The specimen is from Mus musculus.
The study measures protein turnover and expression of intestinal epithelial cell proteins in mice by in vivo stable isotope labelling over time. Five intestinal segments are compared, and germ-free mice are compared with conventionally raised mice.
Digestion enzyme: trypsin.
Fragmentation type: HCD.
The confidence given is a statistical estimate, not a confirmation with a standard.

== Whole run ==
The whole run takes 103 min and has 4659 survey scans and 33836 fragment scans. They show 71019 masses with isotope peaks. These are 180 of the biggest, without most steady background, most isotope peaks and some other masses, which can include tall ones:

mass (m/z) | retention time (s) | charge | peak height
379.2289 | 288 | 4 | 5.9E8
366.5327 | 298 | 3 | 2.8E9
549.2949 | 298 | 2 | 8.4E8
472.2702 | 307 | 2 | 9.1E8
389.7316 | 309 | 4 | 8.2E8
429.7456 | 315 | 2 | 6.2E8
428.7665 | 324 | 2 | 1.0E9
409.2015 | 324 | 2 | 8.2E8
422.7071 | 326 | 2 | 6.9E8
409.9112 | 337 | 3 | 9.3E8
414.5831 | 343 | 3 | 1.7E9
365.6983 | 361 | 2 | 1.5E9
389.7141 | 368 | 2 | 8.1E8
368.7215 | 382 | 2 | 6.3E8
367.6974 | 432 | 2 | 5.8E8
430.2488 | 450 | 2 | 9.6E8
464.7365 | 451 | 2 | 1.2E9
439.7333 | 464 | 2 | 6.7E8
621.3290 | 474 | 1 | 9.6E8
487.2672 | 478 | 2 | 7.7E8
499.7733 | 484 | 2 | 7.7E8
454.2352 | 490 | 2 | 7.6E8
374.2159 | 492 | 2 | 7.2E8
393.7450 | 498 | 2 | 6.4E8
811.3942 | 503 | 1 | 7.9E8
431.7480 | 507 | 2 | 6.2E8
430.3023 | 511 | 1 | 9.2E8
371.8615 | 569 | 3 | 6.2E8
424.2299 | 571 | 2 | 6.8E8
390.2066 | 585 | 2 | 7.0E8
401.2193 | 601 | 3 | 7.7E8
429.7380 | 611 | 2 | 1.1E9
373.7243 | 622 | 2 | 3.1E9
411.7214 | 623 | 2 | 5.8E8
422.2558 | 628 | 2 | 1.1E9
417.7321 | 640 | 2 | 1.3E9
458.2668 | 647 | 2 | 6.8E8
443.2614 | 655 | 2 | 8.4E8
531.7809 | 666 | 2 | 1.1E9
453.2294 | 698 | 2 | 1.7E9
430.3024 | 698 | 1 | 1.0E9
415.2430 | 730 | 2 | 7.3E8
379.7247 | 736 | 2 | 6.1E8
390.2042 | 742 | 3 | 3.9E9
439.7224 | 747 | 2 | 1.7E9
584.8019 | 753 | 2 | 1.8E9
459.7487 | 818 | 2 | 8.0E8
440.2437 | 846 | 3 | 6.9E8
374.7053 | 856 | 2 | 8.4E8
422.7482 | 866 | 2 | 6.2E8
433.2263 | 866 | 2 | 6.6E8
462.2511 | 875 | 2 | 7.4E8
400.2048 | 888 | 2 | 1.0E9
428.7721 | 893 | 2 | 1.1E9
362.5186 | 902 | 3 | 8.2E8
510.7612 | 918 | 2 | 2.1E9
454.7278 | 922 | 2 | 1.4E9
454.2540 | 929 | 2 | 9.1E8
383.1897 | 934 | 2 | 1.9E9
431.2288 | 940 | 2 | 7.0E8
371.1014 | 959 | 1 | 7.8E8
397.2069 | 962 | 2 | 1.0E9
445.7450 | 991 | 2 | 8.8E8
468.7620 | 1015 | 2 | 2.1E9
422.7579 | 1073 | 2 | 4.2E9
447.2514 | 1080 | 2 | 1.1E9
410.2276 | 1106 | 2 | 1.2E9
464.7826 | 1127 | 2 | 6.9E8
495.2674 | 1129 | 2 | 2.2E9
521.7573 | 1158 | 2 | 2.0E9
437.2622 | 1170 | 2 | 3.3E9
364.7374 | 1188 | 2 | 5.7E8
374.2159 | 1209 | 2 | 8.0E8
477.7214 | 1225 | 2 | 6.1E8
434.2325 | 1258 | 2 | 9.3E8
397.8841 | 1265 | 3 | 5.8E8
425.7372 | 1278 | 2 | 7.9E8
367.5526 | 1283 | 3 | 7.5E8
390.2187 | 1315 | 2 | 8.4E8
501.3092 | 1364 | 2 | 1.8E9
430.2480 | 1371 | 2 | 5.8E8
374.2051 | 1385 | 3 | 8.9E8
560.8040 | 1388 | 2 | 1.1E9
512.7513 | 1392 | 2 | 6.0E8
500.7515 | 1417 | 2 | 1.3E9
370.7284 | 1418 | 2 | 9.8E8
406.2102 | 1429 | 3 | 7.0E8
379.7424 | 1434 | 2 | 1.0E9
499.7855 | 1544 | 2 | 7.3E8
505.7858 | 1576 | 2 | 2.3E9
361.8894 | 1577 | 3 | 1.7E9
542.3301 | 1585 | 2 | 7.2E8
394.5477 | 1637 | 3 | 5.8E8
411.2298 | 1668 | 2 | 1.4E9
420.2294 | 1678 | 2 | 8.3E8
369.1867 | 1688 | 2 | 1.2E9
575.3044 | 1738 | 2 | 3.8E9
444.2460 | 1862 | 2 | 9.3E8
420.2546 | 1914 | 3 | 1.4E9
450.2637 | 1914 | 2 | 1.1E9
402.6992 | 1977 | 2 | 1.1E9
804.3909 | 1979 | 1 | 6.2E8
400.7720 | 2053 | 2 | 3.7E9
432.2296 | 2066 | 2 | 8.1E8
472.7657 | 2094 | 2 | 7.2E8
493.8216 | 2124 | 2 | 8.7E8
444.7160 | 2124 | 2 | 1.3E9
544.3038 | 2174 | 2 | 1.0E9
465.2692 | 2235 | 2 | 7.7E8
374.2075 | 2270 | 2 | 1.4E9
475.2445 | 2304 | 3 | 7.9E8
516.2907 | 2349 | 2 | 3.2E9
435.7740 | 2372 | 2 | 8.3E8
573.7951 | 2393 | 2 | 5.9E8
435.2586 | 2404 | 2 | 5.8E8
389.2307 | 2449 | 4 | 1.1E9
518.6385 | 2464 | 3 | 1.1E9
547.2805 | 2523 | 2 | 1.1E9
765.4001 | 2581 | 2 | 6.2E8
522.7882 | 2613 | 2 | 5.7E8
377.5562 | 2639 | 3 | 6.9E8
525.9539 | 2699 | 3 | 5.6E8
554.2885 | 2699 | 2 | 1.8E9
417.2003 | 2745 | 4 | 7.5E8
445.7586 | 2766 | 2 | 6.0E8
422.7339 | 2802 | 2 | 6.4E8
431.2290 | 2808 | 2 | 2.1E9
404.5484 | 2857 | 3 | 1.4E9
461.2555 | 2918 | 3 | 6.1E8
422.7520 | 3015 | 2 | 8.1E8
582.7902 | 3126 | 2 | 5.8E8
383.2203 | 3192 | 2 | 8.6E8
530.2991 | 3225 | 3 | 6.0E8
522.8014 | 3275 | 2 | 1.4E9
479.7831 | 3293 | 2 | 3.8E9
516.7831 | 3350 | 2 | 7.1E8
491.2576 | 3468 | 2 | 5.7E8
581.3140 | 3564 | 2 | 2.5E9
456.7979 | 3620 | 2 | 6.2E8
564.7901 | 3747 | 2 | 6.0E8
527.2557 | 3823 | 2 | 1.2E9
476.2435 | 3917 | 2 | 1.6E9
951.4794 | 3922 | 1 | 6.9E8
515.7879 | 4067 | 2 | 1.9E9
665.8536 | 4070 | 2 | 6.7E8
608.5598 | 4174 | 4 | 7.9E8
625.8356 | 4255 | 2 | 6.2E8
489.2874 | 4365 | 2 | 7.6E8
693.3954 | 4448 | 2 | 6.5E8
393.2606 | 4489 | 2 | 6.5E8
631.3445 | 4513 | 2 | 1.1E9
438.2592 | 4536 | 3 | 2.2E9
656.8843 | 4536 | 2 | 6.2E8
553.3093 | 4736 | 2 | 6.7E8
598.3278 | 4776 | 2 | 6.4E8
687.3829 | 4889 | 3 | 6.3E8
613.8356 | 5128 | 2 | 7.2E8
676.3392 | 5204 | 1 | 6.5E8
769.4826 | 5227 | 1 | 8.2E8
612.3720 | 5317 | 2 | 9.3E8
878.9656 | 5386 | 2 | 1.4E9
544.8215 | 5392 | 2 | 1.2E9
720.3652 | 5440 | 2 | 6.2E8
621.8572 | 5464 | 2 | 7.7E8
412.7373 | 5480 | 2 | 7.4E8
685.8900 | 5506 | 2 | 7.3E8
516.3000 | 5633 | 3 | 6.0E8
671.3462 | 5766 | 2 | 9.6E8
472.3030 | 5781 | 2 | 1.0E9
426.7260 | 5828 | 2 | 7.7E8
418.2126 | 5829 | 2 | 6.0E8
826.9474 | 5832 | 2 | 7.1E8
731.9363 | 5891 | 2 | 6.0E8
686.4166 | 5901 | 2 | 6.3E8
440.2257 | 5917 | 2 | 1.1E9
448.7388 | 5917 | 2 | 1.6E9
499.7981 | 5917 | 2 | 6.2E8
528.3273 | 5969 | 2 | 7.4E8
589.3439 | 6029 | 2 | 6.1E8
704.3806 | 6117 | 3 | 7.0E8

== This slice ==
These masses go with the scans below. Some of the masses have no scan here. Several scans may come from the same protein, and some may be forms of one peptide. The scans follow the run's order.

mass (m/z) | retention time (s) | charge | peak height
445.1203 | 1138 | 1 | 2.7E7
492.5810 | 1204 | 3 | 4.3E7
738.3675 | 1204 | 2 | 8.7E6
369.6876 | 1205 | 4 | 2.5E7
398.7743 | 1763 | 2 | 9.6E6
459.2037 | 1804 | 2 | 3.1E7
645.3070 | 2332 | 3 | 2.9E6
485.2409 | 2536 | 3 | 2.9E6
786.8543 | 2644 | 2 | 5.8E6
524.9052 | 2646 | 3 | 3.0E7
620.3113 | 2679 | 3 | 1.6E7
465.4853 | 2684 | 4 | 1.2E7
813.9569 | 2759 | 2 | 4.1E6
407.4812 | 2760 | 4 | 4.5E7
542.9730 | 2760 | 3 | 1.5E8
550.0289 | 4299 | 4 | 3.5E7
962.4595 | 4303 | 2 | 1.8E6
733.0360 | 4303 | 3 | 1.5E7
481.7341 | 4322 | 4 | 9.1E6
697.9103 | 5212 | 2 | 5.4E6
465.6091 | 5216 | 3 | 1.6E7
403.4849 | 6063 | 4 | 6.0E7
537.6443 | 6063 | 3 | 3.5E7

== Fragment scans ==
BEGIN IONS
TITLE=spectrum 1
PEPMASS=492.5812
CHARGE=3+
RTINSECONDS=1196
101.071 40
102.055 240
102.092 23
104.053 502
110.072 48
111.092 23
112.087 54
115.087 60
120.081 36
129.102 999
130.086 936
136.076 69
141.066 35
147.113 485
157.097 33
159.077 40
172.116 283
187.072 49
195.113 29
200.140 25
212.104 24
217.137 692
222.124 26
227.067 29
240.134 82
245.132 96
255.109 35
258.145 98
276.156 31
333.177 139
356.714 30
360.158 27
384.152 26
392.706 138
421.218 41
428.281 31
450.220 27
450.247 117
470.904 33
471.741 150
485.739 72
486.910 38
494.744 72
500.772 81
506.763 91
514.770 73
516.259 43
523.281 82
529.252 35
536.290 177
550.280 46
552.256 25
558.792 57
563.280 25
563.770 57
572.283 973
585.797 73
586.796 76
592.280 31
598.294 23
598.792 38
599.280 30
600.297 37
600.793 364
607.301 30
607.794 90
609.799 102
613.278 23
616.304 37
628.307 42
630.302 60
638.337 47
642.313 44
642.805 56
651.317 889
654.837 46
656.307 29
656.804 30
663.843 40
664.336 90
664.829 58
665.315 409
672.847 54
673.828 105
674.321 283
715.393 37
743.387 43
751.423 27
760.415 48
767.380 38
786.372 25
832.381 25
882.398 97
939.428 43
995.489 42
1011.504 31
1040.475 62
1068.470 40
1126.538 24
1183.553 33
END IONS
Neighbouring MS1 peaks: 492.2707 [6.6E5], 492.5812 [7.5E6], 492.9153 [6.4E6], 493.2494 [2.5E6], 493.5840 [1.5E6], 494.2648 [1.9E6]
Marked peaks:
  129.102 y1-H2O
  572.283 b9++
  130.086 y1-NH3
  217.137 a2
  104.053 imm. M
  147.113 y1
  665.315 b11++
  600.793 b10++
  102.055 imm. E
  471.741 y8-H2O++
  333.177 y3
  450.247 b7++
  258.145 y2-H2O
  245.132 b2
  664.336 y11-NH3++
  607.794 y10-NH3++
  514.770 b8++
  630.302 b5
  558.792 y9++
  563.770 b9-NH3++
  112.087 imm. R-NH3
  672.847 y11++
  187.072 internal GE
  550.280 y9-NH3++
  516.259 b4
  743.387 b6
  159.077 internal GE-CO
  663.843 y11-H2O++
  486.910 precursor-NH3+++
  616.304 y10++
  715.393 a6
  1183.553 b10-NH3
  276.156 y2
  1011.504 b8-NH3
  592.280 b10-NH3++
  656.804 b11-NH3++
  607.301 y10-H2O++
  656.307 b11-H2O++
  360.158 b3
  563.280 b9-H2O++
  1126.538 b9-NH3
  613.278 b5-NH3
Peptide: MIDRNLREDGEK (prob. 99%)

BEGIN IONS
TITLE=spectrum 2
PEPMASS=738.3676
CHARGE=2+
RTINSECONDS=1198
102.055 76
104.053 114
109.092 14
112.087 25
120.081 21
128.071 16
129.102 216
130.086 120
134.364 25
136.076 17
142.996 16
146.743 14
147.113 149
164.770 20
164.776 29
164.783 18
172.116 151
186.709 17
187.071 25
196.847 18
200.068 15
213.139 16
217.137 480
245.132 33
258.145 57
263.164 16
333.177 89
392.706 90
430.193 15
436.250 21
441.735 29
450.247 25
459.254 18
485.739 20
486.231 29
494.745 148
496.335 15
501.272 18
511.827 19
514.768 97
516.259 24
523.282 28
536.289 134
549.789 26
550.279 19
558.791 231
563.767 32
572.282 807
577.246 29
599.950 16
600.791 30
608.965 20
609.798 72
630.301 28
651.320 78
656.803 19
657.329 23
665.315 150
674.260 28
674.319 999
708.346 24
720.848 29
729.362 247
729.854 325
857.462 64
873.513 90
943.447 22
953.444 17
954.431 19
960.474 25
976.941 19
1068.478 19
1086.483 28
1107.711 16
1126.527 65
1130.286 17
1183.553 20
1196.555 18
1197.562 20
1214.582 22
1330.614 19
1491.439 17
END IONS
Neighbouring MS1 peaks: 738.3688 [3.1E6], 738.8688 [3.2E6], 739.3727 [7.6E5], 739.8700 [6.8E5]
The same neutral mass as scan 1, in a different charge state and at about the same time. Recurring here: that scan's b7++, b8++, b9++, b10++, b11++, y1, y3 and y9++.
Marked peaks:
  572.282 b9++
  217.137 a2
  729.854 precursor-NH3++
  729.362 precursor-H2O++
  558.791 y9++
  129.102 y1-H2O
  665.315 b11++
  147.113 y1
  130.086 y1-NH3
  104.053 imm. M
  514.768 b8++
  333.177 y3
  102.055 imm. E
  1126.527 b9-NH3
  258.145 y2-H2O
  245.132 b2
  563.767 b9-NH3++
  600.791 b10++
  577.246 y5
  441.735 b7-NH3++
  630.301 b5
  549.789 y9-H2O++
  112.087 imm. R-NH3
  450.247 b7++
  187.071 internal GE
  960.474 y8
  516.259 b4
  943.447 y8-NH3
  1214.582 y10-NH3
  1183.553 b10-NH3
  656.803 b11-NH3++
  550.279 y9-NH3++
  430.193 y4-H2O
Peptide: MIDRNLREDGEK (prob. 99%)

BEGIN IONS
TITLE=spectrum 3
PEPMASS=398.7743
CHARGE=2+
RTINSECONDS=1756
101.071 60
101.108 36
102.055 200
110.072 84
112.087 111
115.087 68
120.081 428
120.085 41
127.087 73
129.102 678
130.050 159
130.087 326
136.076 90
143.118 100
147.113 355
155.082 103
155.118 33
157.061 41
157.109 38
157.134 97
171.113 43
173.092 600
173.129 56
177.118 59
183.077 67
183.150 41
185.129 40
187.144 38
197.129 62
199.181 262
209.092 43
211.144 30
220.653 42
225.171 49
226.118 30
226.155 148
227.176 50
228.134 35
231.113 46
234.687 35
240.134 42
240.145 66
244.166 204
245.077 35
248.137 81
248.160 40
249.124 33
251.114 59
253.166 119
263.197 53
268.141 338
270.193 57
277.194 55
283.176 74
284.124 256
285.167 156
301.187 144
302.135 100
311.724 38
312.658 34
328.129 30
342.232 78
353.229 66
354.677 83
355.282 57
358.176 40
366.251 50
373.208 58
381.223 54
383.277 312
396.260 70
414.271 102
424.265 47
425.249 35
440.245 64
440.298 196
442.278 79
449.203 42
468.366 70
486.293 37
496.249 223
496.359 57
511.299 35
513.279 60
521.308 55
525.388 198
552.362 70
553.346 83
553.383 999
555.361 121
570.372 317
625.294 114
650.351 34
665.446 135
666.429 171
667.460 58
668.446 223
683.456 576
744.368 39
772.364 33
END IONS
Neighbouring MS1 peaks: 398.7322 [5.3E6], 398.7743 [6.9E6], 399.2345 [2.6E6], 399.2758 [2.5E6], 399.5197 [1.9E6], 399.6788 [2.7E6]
Marked peaks:
  553.383 b5
  129.102 y1-H2O
  683.456 y6
  147.113 y1
  130.087 y1-NH3
  570.372 y5
  383.277 b3
  199.181 a2
  244.166 y2
  525.388 a5
  440.298 internal LRLG
  666.429 y6-NH3
  226.155 y2-H2O
  301.187 y3
  112.087 imm. R-NH3
  414.271 y4
  553.346 y5-NH3
  342.232 y6++
  283.176 y3-H2O
  396.260 y4-H2O
  468.366 a4
  355.282 a3
  496.359 b4
  277.194 b5++
  227.176 b2
  366.251 b3-NH3
  424.265 internal RLGP
  101.108 imm. K
Peptide: LLRLGPK (prob. 95%)

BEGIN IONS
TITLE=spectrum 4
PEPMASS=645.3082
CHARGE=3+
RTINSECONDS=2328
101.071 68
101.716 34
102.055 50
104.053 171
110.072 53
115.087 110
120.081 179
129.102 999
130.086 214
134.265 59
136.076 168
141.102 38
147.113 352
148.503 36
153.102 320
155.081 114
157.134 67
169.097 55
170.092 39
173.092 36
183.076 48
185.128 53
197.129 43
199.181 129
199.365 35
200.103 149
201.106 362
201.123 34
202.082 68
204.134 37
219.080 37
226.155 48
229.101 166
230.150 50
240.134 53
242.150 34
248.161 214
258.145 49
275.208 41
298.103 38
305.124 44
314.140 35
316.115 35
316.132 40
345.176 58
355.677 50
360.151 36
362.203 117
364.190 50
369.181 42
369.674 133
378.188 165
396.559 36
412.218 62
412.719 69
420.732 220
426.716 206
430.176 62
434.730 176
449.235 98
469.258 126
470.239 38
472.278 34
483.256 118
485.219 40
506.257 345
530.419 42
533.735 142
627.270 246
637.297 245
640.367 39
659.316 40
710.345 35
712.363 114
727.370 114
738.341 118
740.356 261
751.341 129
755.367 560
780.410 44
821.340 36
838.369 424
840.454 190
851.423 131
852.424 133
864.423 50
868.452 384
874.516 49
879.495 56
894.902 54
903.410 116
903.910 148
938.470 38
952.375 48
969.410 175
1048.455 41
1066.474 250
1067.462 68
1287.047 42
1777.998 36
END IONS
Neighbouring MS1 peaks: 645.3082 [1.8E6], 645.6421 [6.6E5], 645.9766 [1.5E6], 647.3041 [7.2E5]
Marked peaks:
  129.102 y1-H2O
  755.367 b6
  838.369 y8
  868.452 b7
  201.106 internal PM-CO
  147.113 y1
  506.257 y5
  740.356 internal PDREEI
  1066.474 y10
  627.270 internal PDREE
  637.297 y6
  248.161 y2
  130.086 y1-NH3
  840.454 a7
  434.730 b7++
  969.410 y9
  104.053 imm. M
  229.101 internal PM
  378.188 b6++
  903.910 y16++ iso1
  533.735 y10++
  852.424 b7-NH3 iso1
  369.674 b6-NH3++
  851.423 b7-NH3
  751.341 y7
  483.256 b8++
  738.341 b6-NH3
  362.203 y3
  903.410 y16++
  727.370 a6
  449.235 y4
  202.082 internal SN
  430.176 internal PMSN
  345.176 y3-NH3
  894.902 y16-NH3++
  102.055 imm. E
  230.150 y2-H2O
  226.155 b2
  369.181 b6-H2O++
  1048.455 y10-H2O
  316.132 internal PMS
  219.080 internal MS
  360.151 internal GSNT
  173.092 y3-NH3++
  821.340 y8-NH3
Peptide: KPDREEIPMSNMGSNTK (prob. 99%)

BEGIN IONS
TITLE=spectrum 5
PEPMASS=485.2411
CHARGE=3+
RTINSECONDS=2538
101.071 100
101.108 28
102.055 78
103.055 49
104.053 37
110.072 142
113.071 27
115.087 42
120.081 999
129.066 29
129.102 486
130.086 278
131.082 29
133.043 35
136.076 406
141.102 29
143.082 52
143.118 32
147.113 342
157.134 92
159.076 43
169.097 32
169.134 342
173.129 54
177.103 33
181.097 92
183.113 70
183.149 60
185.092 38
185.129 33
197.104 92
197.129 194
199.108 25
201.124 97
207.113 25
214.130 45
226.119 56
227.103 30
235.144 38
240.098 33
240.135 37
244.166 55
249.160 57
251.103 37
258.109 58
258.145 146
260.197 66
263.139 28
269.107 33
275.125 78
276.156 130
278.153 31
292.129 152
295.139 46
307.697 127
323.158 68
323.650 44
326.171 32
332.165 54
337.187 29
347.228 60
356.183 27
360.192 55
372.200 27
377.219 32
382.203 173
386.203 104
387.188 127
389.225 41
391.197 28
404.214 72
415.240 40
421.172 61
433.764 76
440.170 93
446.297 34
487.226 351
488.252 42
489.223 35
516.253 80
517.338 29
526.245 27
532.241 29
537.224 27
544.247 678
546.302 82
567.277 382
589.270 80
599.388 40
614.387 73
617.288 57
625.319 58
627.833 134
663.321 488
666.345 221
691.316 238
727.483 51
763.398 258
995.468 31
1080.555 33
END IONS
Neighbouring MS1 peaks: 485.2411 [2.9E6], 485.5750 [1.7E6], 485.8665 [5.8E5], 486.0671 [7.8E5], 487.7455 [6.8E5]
Marked peaks:
  120.081 imm. F
  544.247 b6
  663.321 a7
  129.102 y1-H2O
  136.076 imm. Y
  567.277 y4
  487.226 b5
  147.113 y1
  169.134 internal PV-CO
  130.086 y1-NH3
  763.398 y6
  691.316 b7
  666.345 y5
  197.129 internal PV
  382.203 y6++
  292.129 internal YQ
  258.145 y2-H2O
  276.156 y2
  387.188 y3-NH3
  386.203 y3-H2O
  101.071 imm. Q
  197.104 b2-NH3
  516.253 a6
  102.055 imm. E
  404.214 y3
  421.172 internal YQE
  258.109 internal QE
  360.192 internal PVY
  214.130 b2
  159.076 internal AS
  488.252 internal PVYQ
  235.144 internal VY-CO
  240.098 internal QE-H2O
  131.082 internal AS-CO
  101.108 imm. K
  391.197 internal VYQ
  263.139 internal VY
  372.200 b4
Peptide: GRASDGFPVYQEK (prob. 99%)

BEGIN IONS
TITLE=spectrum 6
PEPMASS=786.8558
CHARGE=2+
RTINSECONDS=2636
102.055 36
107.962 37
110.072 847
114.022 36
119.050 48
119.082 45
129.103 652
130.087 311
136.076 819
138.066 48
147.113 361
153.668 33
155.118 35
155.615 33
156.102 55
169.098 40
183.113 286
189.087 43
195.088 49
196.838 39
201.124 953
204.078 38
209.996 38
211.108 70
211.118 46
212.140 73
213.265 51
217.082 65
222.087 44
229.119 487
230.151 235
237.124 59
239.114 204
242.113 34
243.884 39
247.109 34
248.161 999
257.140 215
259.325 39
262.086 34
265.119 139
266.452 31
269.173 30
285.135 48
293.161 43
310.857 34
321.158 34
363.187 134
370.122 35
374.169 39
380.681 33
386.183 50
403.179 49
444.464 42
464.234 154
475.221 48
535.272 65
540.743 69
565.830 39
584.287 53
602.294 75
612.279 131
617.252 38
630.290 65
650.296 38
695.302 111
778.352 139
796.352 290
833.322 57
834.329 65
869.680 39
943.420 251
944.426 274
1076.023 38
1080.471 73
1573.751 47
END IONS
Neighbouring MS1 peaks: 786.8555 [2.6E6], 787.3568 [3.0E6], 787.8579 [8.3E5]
Marked peaks:
  248.161 y2
  201.124 a2
  110.072 imm. H
  136.076 imm. Y
  129.103 y1-H2O
  229.119 b2
  147.113 y1
  130.087 y1-NH3
  796.352 y7
  944.426 y8 iso1
  943.420 y8
  230.151 y2-H2O
  257.140 internal HF-CO
  239.114 internal TH
  464.234 y4
  265.119 internal YT
  363.187 y3
  612.279 b5-H2O
  695.302 y6
  602.294 a5
  1080.471 y9
  211.108 b2-H2O
  540.743 y9++
  535.272 y5
  630.290 b5
  217.082 internal TD
  237.124 internal YT-CO
  386.183 internal THF
  285.135 internal HF
  475.221 b4-H2O
  211.118 internal TH-CO
  189.087 internal TD-CO
  374.169 b3-H2O
  102.055 a1
  247.109 internal YT-H2O
  262.086 internal TC[+57.0215]
Peptide: EVYTHFTC[+57.0215]ATDTK (prob. 99%)

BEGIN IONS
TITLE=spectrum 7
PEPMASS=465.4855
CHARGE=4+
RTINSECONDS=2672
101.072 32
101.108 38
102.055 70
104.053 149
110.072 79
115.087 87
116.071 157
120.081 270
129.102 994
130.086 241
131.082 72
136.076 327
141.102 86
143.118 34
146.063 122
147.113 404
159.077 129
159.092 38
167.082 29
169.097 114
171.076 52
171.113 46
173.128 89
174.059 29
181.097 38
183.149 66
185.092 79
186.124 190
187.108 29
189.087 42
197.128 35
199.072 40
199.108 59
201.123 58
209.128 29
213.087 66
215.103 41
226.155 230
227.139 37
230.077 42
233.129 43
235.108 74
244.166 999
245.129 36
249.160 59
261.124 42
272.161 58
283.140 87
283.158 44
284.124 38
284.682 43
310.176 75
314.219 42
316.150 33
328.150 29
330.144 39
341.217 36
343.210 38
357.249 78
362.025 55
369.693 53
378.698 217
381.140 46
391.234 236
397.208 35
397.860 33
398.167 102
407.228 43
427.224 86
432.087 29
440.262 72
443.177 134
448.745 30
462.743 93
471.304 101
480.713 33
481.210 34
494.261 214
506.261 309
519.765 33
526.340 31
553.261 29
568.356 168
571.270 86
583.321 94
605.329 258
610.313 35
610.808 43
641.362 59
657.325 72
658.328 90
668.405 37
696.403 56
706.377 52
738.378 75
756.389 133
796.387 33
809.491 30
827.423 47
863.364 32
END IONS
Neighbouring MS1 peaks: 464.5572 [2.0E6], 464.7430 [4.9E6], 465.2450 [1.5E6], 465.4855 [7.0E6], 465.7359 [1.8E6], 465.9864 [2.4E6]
Marked peaks:
  244.166 y2
  129.102 y1-H2O
  147.113 y1
  506.261 y4
  120.081 imm. F
  605.329 y5
  130.086 y1-NH3
  391.234 y3
  226.155 y2-H2O
  378.698 b7++
  186.124 b2
  443.177 internal PTED
  756.389 b7
  169.097 b2-NH3
  398.167 internal DPAN
  462.743 b9++
  283.140 internal PAN
  427.224 b8++
  738.378 b7-H2O
  102.055 imm. E
  641.362 b6
  369.693 b7-H2O++
  706.377 y6
  314.219 b3
  284.124 internal DPA
  101.108 imm. K
  227.139 y2-NH3
  519.765 b10++
  316.150 internal DTV
  328.150 internal PTE
Peptide: GKKPTEDPANDTVDFPK (prob. 99%)

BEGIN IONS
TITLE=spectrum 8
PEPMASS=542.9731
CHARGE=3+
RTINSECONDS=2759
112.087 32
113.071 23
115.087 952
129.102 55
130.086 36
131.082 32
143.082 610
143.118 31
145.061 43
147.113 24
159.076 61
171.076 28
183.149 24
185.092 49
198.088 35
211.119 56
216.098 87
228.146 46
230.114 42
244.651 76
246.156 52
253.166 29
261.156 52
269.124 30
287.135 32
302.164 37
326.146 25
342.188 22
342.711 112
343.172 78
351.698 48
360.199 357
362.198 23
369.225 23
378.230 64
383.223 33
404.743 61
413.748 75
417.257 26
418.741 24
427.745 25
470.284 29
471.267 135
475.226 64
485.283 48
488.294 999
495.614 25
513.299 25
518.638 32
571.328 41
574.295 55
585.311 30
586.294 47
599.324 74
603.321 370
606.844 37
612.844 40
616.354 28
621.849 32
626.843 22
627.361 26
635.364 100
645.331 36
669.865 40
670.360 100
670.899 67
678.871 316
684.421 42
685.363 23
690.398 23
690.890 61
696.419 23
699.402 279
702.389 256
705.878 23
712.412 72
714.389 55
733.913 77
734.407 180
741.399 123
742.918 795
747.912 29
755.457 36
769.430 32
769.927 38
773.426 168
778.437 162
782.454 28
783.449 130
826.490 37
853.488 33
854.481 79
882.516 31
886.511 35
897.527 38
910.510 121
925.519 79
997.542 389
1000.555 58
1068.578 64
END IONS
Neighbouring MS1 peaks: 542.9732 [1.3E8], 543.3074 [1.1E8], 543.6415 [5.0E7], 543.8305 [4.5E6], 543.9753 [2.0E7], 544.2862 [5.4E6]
Marked peaks:
  488.294 y4
  115.087 a2
  742.918 y14++
  143.082 b2
  603.321 y5
  699.402 y13++
  702.389 y6
  734.407 y14-NH3++
  773.426 y7
  778.437 y15++
  471.267 y4-NH3
  741.399 b8
  216.098 internal ASG
  925.519 b10
  854.481 b9
  343.172 internal DAR
  733.913 y14-H2O++
  244.651 y4++
  690.890 y13-NH3++
  159.076 internal AS
  1000.555 y9
  129.102 y1-H2O
  261.156 y2
  351.698 y6++
  586.294 y5-NH3
  228.146 internal AR
  145.061 internal SG
  230.114 b3
  897.527 a10
  769.927 y15-NH3++
  826.490 a9
  302.164 y5++
  130.086 y1-NH3
  886.511 y8
  198.088 internal ASG-H2O
  112.087 imm. R-NH3
  287.135 b4
  769.430 y15-H2O++
  131.082 y2++
  269.124 b4-H2O
  585.311 y5-H2O
  470.284 y4-H2O
  417.257 y3
  627.361 b7
  495.614 y14+++
  427.745 b9++
  418.741 b9-H2O++
  147.113 y1
  690.398 y13-H2O++
  362.198 b8-H2O++
  685.363 y6-NH3
  342.188 internal ARN
Peptide: AASGALRNLAVDARNK (prob. 99%)

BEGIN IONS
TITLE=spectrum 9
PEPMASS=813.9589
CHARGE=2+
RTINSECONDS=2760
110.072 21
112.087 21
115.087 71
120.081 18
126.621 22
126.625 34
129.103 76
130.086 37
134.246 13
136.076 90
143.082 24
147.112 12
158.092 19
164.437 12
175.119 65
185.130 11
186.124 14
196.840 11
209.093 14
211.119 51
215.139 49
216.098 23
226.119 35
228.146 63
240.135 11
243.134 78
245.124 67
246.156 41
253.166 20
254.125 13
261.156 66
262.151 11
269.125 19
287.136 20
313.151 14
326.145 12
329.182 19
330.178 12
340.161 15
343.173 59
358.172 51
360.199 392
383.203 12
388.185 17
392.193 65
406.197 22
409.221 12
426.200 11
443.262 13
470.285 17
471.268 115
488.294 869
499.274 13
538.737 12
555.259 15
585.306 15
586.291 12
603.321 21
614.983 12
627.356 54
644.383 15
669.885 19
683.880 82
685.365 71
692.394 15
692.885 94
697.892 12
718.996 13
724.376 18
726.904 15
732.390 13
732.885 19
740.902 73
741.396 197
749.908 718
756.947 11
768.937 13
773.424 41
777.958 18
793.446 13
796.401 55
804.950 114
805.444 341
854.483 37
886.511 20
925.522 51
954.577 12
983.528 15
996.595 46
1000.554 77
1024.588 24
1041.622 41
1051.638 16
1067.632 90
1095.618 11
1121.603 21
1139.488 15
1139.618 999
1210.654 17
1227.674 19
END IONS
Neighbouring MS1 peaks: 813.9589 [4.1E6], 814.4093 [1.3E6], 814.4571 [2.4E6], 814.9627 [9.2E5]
The same neutral mass as scan 8, at another charge and at about the same time. Recurring here: that scan's b10, y1, y2, y4, y5, y7, y8 and y9.
Marked peaks:
  1139.618 b12
  488.294 y4
  805.444 precursor-NH3++
  741.396 b8
  471.268 y4-NH3
  804.950 precursor-H2O++
  683.880 b14++
  1000.554 y9
  129.103 y1-H2O
  740.902 b15++
  115.087 a2
  685.365 y6-NH3
  261.156 y2
  228.146 internal AR
  343.173 internal DAR
  627.356 b7
  925.522 b10
  358.172 b5
  996.595 a11
  773.424 y7
  130.086 y1-NH3
  854.483 b9
  143.082 b2
  1024.588 b11
  216.098 internal ASG
  603.321 y5
  1121.603 b12-H2O
  112.087 imm. R-NH3
  287.136 b4
  886.511 y8
  269.125 b4-H2O
  732.885 b15-NH3++ iso1
  329.182 internal SGAL
  724.376 b8-NH3
  1210.654 b13
  470.285 y4-H2O
  340.161 b5-H2O
  983.528 y9-NH3
  585.306 y5-H2O
  732.390 b15-NH3++
  330.178 a5
  147.112 y1
  586.291 y5-NH3
  185.130 internal AL
Peptide: AASGALRNLAVDARNK (prob. 99%)

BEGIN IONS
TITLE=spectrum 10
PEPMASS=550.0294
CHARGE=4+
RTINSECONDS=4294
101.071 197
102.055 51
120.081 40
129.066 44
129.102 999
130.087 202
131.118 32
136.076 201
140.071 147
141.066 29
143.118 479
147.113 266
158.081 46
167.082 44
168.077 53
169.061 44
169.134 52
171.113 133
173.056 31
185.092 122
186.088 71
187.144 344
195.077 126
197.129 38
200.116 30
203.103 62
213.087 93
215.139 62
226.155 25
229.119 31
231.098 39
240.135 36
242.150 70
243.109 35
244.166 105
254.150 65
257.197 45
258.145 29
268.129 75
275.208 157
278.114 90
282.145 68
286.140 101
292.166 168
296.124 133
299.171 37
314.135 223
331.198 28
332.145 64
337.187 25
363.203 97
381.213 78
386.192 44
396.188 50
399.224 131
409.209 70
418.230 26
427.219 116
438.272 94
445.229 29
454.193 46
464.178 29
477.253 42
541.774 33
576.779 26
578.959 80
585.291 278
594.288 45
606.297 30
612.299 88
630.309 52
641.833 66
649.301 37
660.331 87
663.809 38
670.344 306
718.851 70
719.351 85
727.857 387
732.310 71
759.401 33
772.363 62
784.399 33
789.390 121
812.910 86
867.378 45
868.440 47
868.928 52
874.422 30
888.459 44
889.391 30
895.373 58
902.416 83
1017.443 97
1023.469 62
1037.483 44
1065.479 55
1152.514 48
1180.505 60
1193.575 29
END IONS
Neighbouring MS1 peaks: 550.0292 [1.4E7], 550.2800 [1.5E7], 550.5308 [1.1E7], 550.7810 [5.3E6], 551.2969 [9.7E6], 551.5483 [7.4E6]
Marked peaks:
  129.102 y1-H2O
  727.857 y12++
  670.344 y11++
  585.291 y9++
  147.113 y1
  314.135 b3-H2O
  130.087 y1-NH3
  136.076 imm. Y
  101.071 imm. Q
  275.208 y2
  399.224 internal LDGL
  427.219 b4-H2O
  286.140 internal GLD
  438.272 y3
  213.087 b2-H2O
  612.299 b6-H2O
  812.910 y14++
  719.351 y12-H2O++ iso1
  718.851 y12-H2O++
  641.833 y10++
  332.145 b3
  772.363 b14-NH3++
  203.103 a2
  630.309 b6
  102.055 a1
  257.197 y2-H2O
  477.253 y7++
  231.098 b2
  299.171 internal IQG
  240.135 internal GLS-H2O
  541.774 y8++
  784.399 y13++
  445.229 b4
  258.145 internal GLS
  576.779 y9-NH3++
Peptide: ETTIQGLDGLSERC[+57.0215]AQYKK (prob. 99%)

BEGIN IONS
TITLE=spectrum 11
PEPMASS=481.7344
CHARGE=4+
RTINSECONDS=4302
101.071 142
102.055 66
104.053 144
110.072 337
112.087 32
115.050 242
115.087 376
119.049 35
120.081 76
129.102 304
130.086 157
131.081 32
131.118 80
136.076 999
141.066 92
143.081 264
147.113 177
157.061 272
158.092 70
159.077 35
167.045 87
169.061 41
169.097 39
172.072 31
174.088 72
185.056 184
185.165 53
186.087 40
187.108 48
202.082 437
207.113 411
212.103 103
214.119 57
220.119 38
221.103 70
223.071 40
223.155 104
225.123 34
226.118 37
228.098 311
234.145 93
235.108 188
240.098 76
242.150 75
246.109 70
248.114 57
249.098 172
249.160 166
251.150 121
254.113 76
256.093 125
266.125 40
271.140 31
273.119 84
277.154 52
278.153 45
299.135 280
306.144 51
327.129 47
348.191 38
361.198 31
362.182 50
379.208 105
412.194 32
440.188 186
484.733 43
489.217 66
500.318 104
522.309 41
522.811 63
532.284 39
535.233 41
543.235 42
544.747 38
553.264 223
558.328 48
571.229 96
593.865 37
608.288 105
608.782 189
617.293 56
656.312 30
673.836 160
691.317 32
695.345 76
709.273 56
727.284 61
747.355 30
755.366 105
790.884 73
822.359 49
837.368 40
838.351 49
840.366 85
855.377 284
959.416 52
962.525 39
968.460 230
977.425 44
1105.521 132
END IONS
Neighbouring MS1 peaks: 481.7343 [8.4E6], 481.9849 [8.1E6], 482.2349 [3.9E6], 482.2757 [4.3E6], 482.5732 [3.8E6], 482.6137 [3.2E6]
Marked peaks:
  136.076 imm. Y
  202.082 b2
  110.072 imm. H
  129.102 y1-H2O
  855.377 y6
  968.460 y7
  553.264 y8++
  608.782 y9-NH3++
  185.056 b2-NH3
  147.113 y1
  673.836 y10++
  130.086 y1-NH3
  101.071 imm. Q
  1105.521 y8
  256.093 b3-NH3
  755.366 y11++
  379.208 internal LQH
  608.288 y9-H2O++
  273.119 b3
  695.345 y5
  790.884 y12++
  174.088 a2
  214.119 internal AAA
  617.293 y9++
  306.144 internal AAY
  838.351 y6-NH3
  327.129 b4-NH3
  484.733 y7++
  837.368 y6-H2O
  532.284 y4
  348.191 internal AYL
  544.747 y8-NH3++
  112.087 imm. R-NH3
Peptide: SNAAAYLQHLC[+57.0215]YRNDK (prob. 99%)

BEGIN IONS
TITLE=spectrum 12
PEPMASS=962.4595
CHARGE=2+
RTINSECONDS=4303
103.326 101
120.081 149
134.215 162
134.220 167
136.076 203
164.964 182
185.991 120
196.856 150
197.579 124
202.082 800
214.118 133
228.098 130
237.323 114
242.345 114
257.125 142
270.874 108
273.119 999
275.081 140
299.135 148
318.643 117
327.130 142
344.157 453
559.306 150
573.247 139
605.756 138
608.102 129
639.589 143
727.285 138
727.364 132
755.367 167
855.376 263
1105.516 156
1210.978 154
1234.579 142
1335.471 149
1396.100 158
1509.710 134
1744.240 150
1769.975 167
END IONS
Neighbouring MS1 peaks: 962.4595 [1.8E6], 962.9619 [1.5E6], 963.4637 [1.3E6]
The same neutral mass as scan 11, at another charge and at about the same time. Shared peaks include that scan's b2, b3, y6, y8 and y11++.
Marked peaks:
  273.119 b3
  202.082 b2
  344.157 b4
  855.376 y6
  136.076 imm. Y
  755.367 y11++
  1105.516 y8
  327.130 b4-NH3
  257.125 internal NAA
  1509.710 y11
  214.118 internal AAA
Peptide: SNAAAYLQHLC[+57.0215]YRNDK (prob. 90%)

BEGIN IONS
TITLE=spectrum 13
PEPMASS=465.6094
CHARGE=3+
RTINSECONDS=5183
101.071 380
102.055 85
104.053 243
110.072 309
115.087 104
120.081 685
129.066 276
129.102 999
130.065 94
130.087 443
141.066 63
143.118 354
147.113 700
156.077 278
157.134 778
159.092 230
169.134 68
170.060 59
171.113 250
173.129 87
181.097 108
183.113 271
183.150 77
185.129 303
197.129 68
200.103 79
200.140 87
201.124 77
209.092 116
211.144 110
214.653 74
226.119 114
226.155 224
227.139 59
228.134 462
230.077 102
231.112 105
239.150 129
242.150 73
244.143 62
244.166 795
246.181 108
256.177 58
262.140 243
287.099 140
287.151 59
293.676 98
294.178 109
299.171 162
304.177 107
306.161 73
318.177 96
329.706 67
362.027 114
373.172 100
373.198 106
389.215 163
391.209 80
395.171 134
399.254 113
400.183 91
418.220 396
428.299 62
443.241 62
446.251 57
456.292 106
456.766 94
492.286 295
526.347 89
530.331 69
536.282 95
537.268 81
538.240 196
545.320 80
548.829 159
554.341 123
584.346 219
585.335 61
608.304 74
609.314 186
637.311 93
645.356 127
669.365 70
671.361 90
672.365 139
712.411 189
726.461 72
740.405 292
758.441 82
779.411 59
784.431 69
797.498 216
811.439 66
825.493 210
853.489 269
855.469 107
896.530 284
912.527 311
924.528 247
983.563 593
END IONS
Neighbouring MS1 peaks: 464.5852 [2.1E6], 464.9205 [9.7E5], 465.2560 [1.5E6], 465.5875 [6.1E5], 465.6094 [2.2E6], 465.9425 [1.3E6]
Marked peaks:
  129.102 y1-H2O
  244.166 y2
  147.113 y1
  983.563 y10
  228.134 b3
  130.087 y1-NH3
  101.071 a2
  912.527 y9
  492.286 y10++
  896.530 a10
  129.066 b2
  924.528 b10
  226.155 y2-H2O
  584.346 y12++
  797.498 y8
  299.171 b4
  548.829 y11++
  399.254 y8++
  456.766 y9++
  200.140 a3
  242.150 internal AVA
  726.461 y7
  227.139 y2-NH3
Peptide: GAVAIADAVRGGLPK (prob. 99%)
Likely interfering peptide: FRNPVGIAAGFDK (3+), giving y2 262.140, b2 304.177, b3 418.220, y5 537.268, y6 608.304, b6 671.361

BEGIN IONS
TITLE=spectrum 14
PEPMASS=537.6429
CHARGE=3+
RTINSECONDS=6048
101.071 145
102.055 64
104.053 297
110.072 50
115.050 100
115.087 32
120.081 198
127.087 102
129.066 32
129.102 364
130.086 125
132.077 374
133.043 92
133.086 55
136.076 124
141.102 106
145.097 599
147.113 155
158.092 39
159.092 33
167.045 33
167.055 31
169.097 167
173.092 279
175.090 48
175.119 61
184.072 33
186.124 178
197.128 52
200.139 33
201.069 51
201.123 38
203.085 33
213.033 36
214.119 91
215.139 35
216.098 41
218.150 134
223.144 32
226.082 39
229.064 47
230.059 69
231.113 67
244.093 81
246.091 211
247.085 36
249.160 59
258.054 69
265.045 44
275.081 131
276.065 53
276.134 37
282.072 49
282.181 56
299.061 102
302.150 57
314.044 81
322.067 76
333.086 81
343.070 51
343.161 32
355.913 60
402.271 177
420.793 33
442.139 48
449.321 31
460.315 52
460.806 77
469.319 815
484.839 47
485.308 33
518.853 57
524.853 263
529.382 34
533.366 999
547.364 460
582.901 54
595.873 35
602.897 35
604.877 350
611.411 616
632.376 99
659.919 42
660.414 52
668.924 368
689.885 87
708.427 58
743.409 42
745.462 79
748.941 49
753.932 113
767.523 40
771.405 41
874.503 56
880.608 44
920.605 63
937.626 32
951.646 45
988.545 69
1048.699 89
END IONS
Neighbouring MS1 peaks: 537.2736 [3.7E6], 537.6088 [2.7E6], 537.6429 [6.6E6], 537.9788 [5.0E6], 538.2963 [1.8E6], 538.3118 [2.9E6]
Marked peaks:
  533.366 y9++
  611.411 y11++
  668.924 y12++
  129.102 y1-H2O
  524.853 y9-NH3++
  147.113 y1
  275.081 b2
  130.086 y1-NH3
  133.043 imm. C(cam)
  1048.699 y9-NH3
  333.086 internal C[+57.0215]DG
  258.054 b2-NH3
  282.181 internal PAL
  582.901 y10++
  660.414 y12-NH3++
  748.941 y13++
  484.839 y8++
  951.646 y8-NH3
  880.608 y7-NH3
  659.919 y12-H2O++
  767.523 y6-NH3
  247.085 a2
  602.897 y11-NH3++
  529.382 y4
  200.139 y3-NH3++
  449.321 y7++
Peptide: NC[+57.0215]DGVPALVRLLRK (prob. 99%)

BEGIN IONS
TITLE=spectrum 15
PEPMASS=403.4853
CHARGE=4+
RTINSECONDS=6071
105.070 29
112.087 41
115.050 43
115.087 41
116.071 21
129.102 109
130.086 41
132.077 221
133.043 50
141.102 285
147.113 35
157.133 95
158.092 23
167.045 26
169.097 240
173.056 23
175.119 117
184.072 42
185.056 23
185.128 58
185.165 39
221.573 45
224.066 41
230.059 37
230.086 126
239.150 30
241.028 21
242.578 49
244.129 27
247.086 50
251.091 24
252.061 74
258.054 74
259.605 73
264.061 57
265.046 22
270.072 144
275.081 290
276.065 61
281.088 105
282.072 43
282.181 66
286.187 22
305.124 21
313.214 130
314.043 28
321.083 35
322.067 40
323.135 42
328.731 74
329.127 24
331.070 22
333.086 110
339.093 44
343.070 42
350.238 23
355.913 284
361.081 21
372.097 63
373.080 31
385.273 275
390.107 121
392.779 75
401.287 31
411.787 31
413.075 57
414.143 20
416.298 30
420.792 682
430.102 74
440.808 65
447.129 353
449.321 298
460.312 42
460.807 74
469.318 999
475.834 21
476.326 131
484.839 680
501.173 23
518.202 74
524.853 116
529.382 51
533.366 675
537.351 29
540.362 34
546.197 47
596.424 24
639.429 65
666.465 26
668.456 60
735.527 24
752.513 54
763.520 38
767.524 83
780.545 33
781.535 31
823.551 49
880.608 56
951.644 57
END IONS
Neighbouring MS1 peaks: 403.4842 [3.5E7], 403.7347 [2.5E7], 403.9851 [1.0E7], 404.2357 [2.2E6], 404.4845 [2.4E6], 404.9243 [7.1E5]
Same neutral mass as scan 14, in a different charge state and at about the same time. Shared peaks include that scan's b2, y1, y4, y7++, y8++ and y9++.
Marked peaks:
  484.839 y8++
  533.366 y9++
  447.129 b4
  449.321 y7++
  275.081 b2
  355.913 y9+++
  476.326 y8-NH3++
  390.107 b3
  524.853 y9-NH3++
  333.086 internal C[+57.0215]DG
  129.102 y1-H2O
  767.524 y6-NH3
  392.779 y6++
  430.102 b4-NH3
  258.054 b2-NH3
  518.202 a5
  282.181 internal PAL
  440.808 y7-NH3++
  372.097 b3-H2O
  668.456 y5-NH3
  951.644 y8-NH3
  880.608 y7-NH3
  529.382 y4
  247.086 a2
  133.043 imm. C(cam)
  546.197 b5
  112.087 imm. R-NH3
  130.086 y1-NH3
  147.113 y1
  373.080 b3-NH3
  416.298 y3
  537.351 internal PALVR
  286.187 y2-NH3
Peptide: NC[+57.0215]DGVPALVRLLRK (prob. 99%)

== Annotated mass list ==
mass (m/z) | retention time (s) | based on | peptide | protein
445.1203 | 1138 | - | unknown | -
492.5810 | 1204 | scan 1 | MIDRNLREDGEK | Gnai3 (or a close relative)
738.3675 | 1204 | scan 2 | MIDRNLREDGEK | Gnai3 (or a close relative)
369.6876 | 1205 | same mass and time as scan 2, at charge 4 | MIDRNLREDGEK | Gnai3 (or a close relative)
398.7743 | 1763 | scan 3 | LLRLGPK | Rangap1
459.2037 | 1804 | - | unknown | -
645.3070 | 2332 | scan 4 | KPDREEIPMSNMGSNTK | Ctnnd1
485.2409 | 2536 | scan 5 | GRASDGFPVYQEK | Ankmy2
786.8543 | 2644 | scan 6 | EVYTHFTC[+57.0215]ATDTK | Gnai3
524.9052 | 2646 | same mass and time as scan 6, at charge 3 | EVYTHFTC[+57.0215]ATDTK | Gnai3
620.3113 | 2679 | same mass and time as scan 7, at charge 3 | GKKPTEDPANDTVDFPK | Ctnnd1
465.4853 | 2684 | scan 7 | GKKPTEDPANDTVDFPK | Ctnnd1
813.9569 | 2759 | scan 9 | AASGALRNLAVDARNK | Ctnnd1
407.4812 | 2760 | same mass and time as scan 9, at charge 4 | AASGALRNLAVDARNK | Ctnnd1
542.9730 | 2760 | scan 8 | AASGALRNLAVDARNK | Ctnnd1
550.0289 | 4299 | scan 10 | ETTIQGLDGLSERC[+57.0215]AQYKK | Aldob
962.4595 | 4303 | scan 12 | SNAAAYLQHLC[+57.0215]YRNDK | Ctnnd1
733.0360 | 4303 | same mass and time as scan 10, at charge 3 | ETTIQGLDGLSERC[+57.0215]AQYKK | Aldob
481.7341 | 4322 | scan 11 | SNAAAYLQHLC[+57.0215]YRNDK | Ctnnd1
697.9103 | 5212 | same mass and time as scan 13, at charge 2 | GAVAIADAVRGGLPK | Rangap1
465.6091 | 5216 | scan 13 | GAVAIADAVRGGLPK | Rangap1
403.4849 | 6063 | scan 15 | NC[+57.0215]DGVPALVRLLRK | Ctnnd1
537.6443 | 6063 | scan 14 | NC[+57.0215]DGVPALVRLLRK | Ctnnd1

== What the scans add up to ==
- Scans 1, 2 and 6: 2 peptides of Guanine nucleotide-binding protein G(i) subunit alpha-3 (Gnai3, Q9DC51). These scans cover residues 18-29 and 318-330 of its 354 residues. 1 of the peptides could also come from a close relative.
- Scans 3 and 13: 2 peptides of Ran GTPase-activating protein 1 (Rangap1, P46061). These scans cover residues 280-294 and 448-454 of its 589 residues.
- Scans 4, 7, 8, 9, 11, 12, 14 and 15: 5 peptides of Catenin delta-1 (Ctnnd1, P30999). These scans cover residues 384-399, 449-462, 632-648, 729-744 and 882-898 of its 938 residues.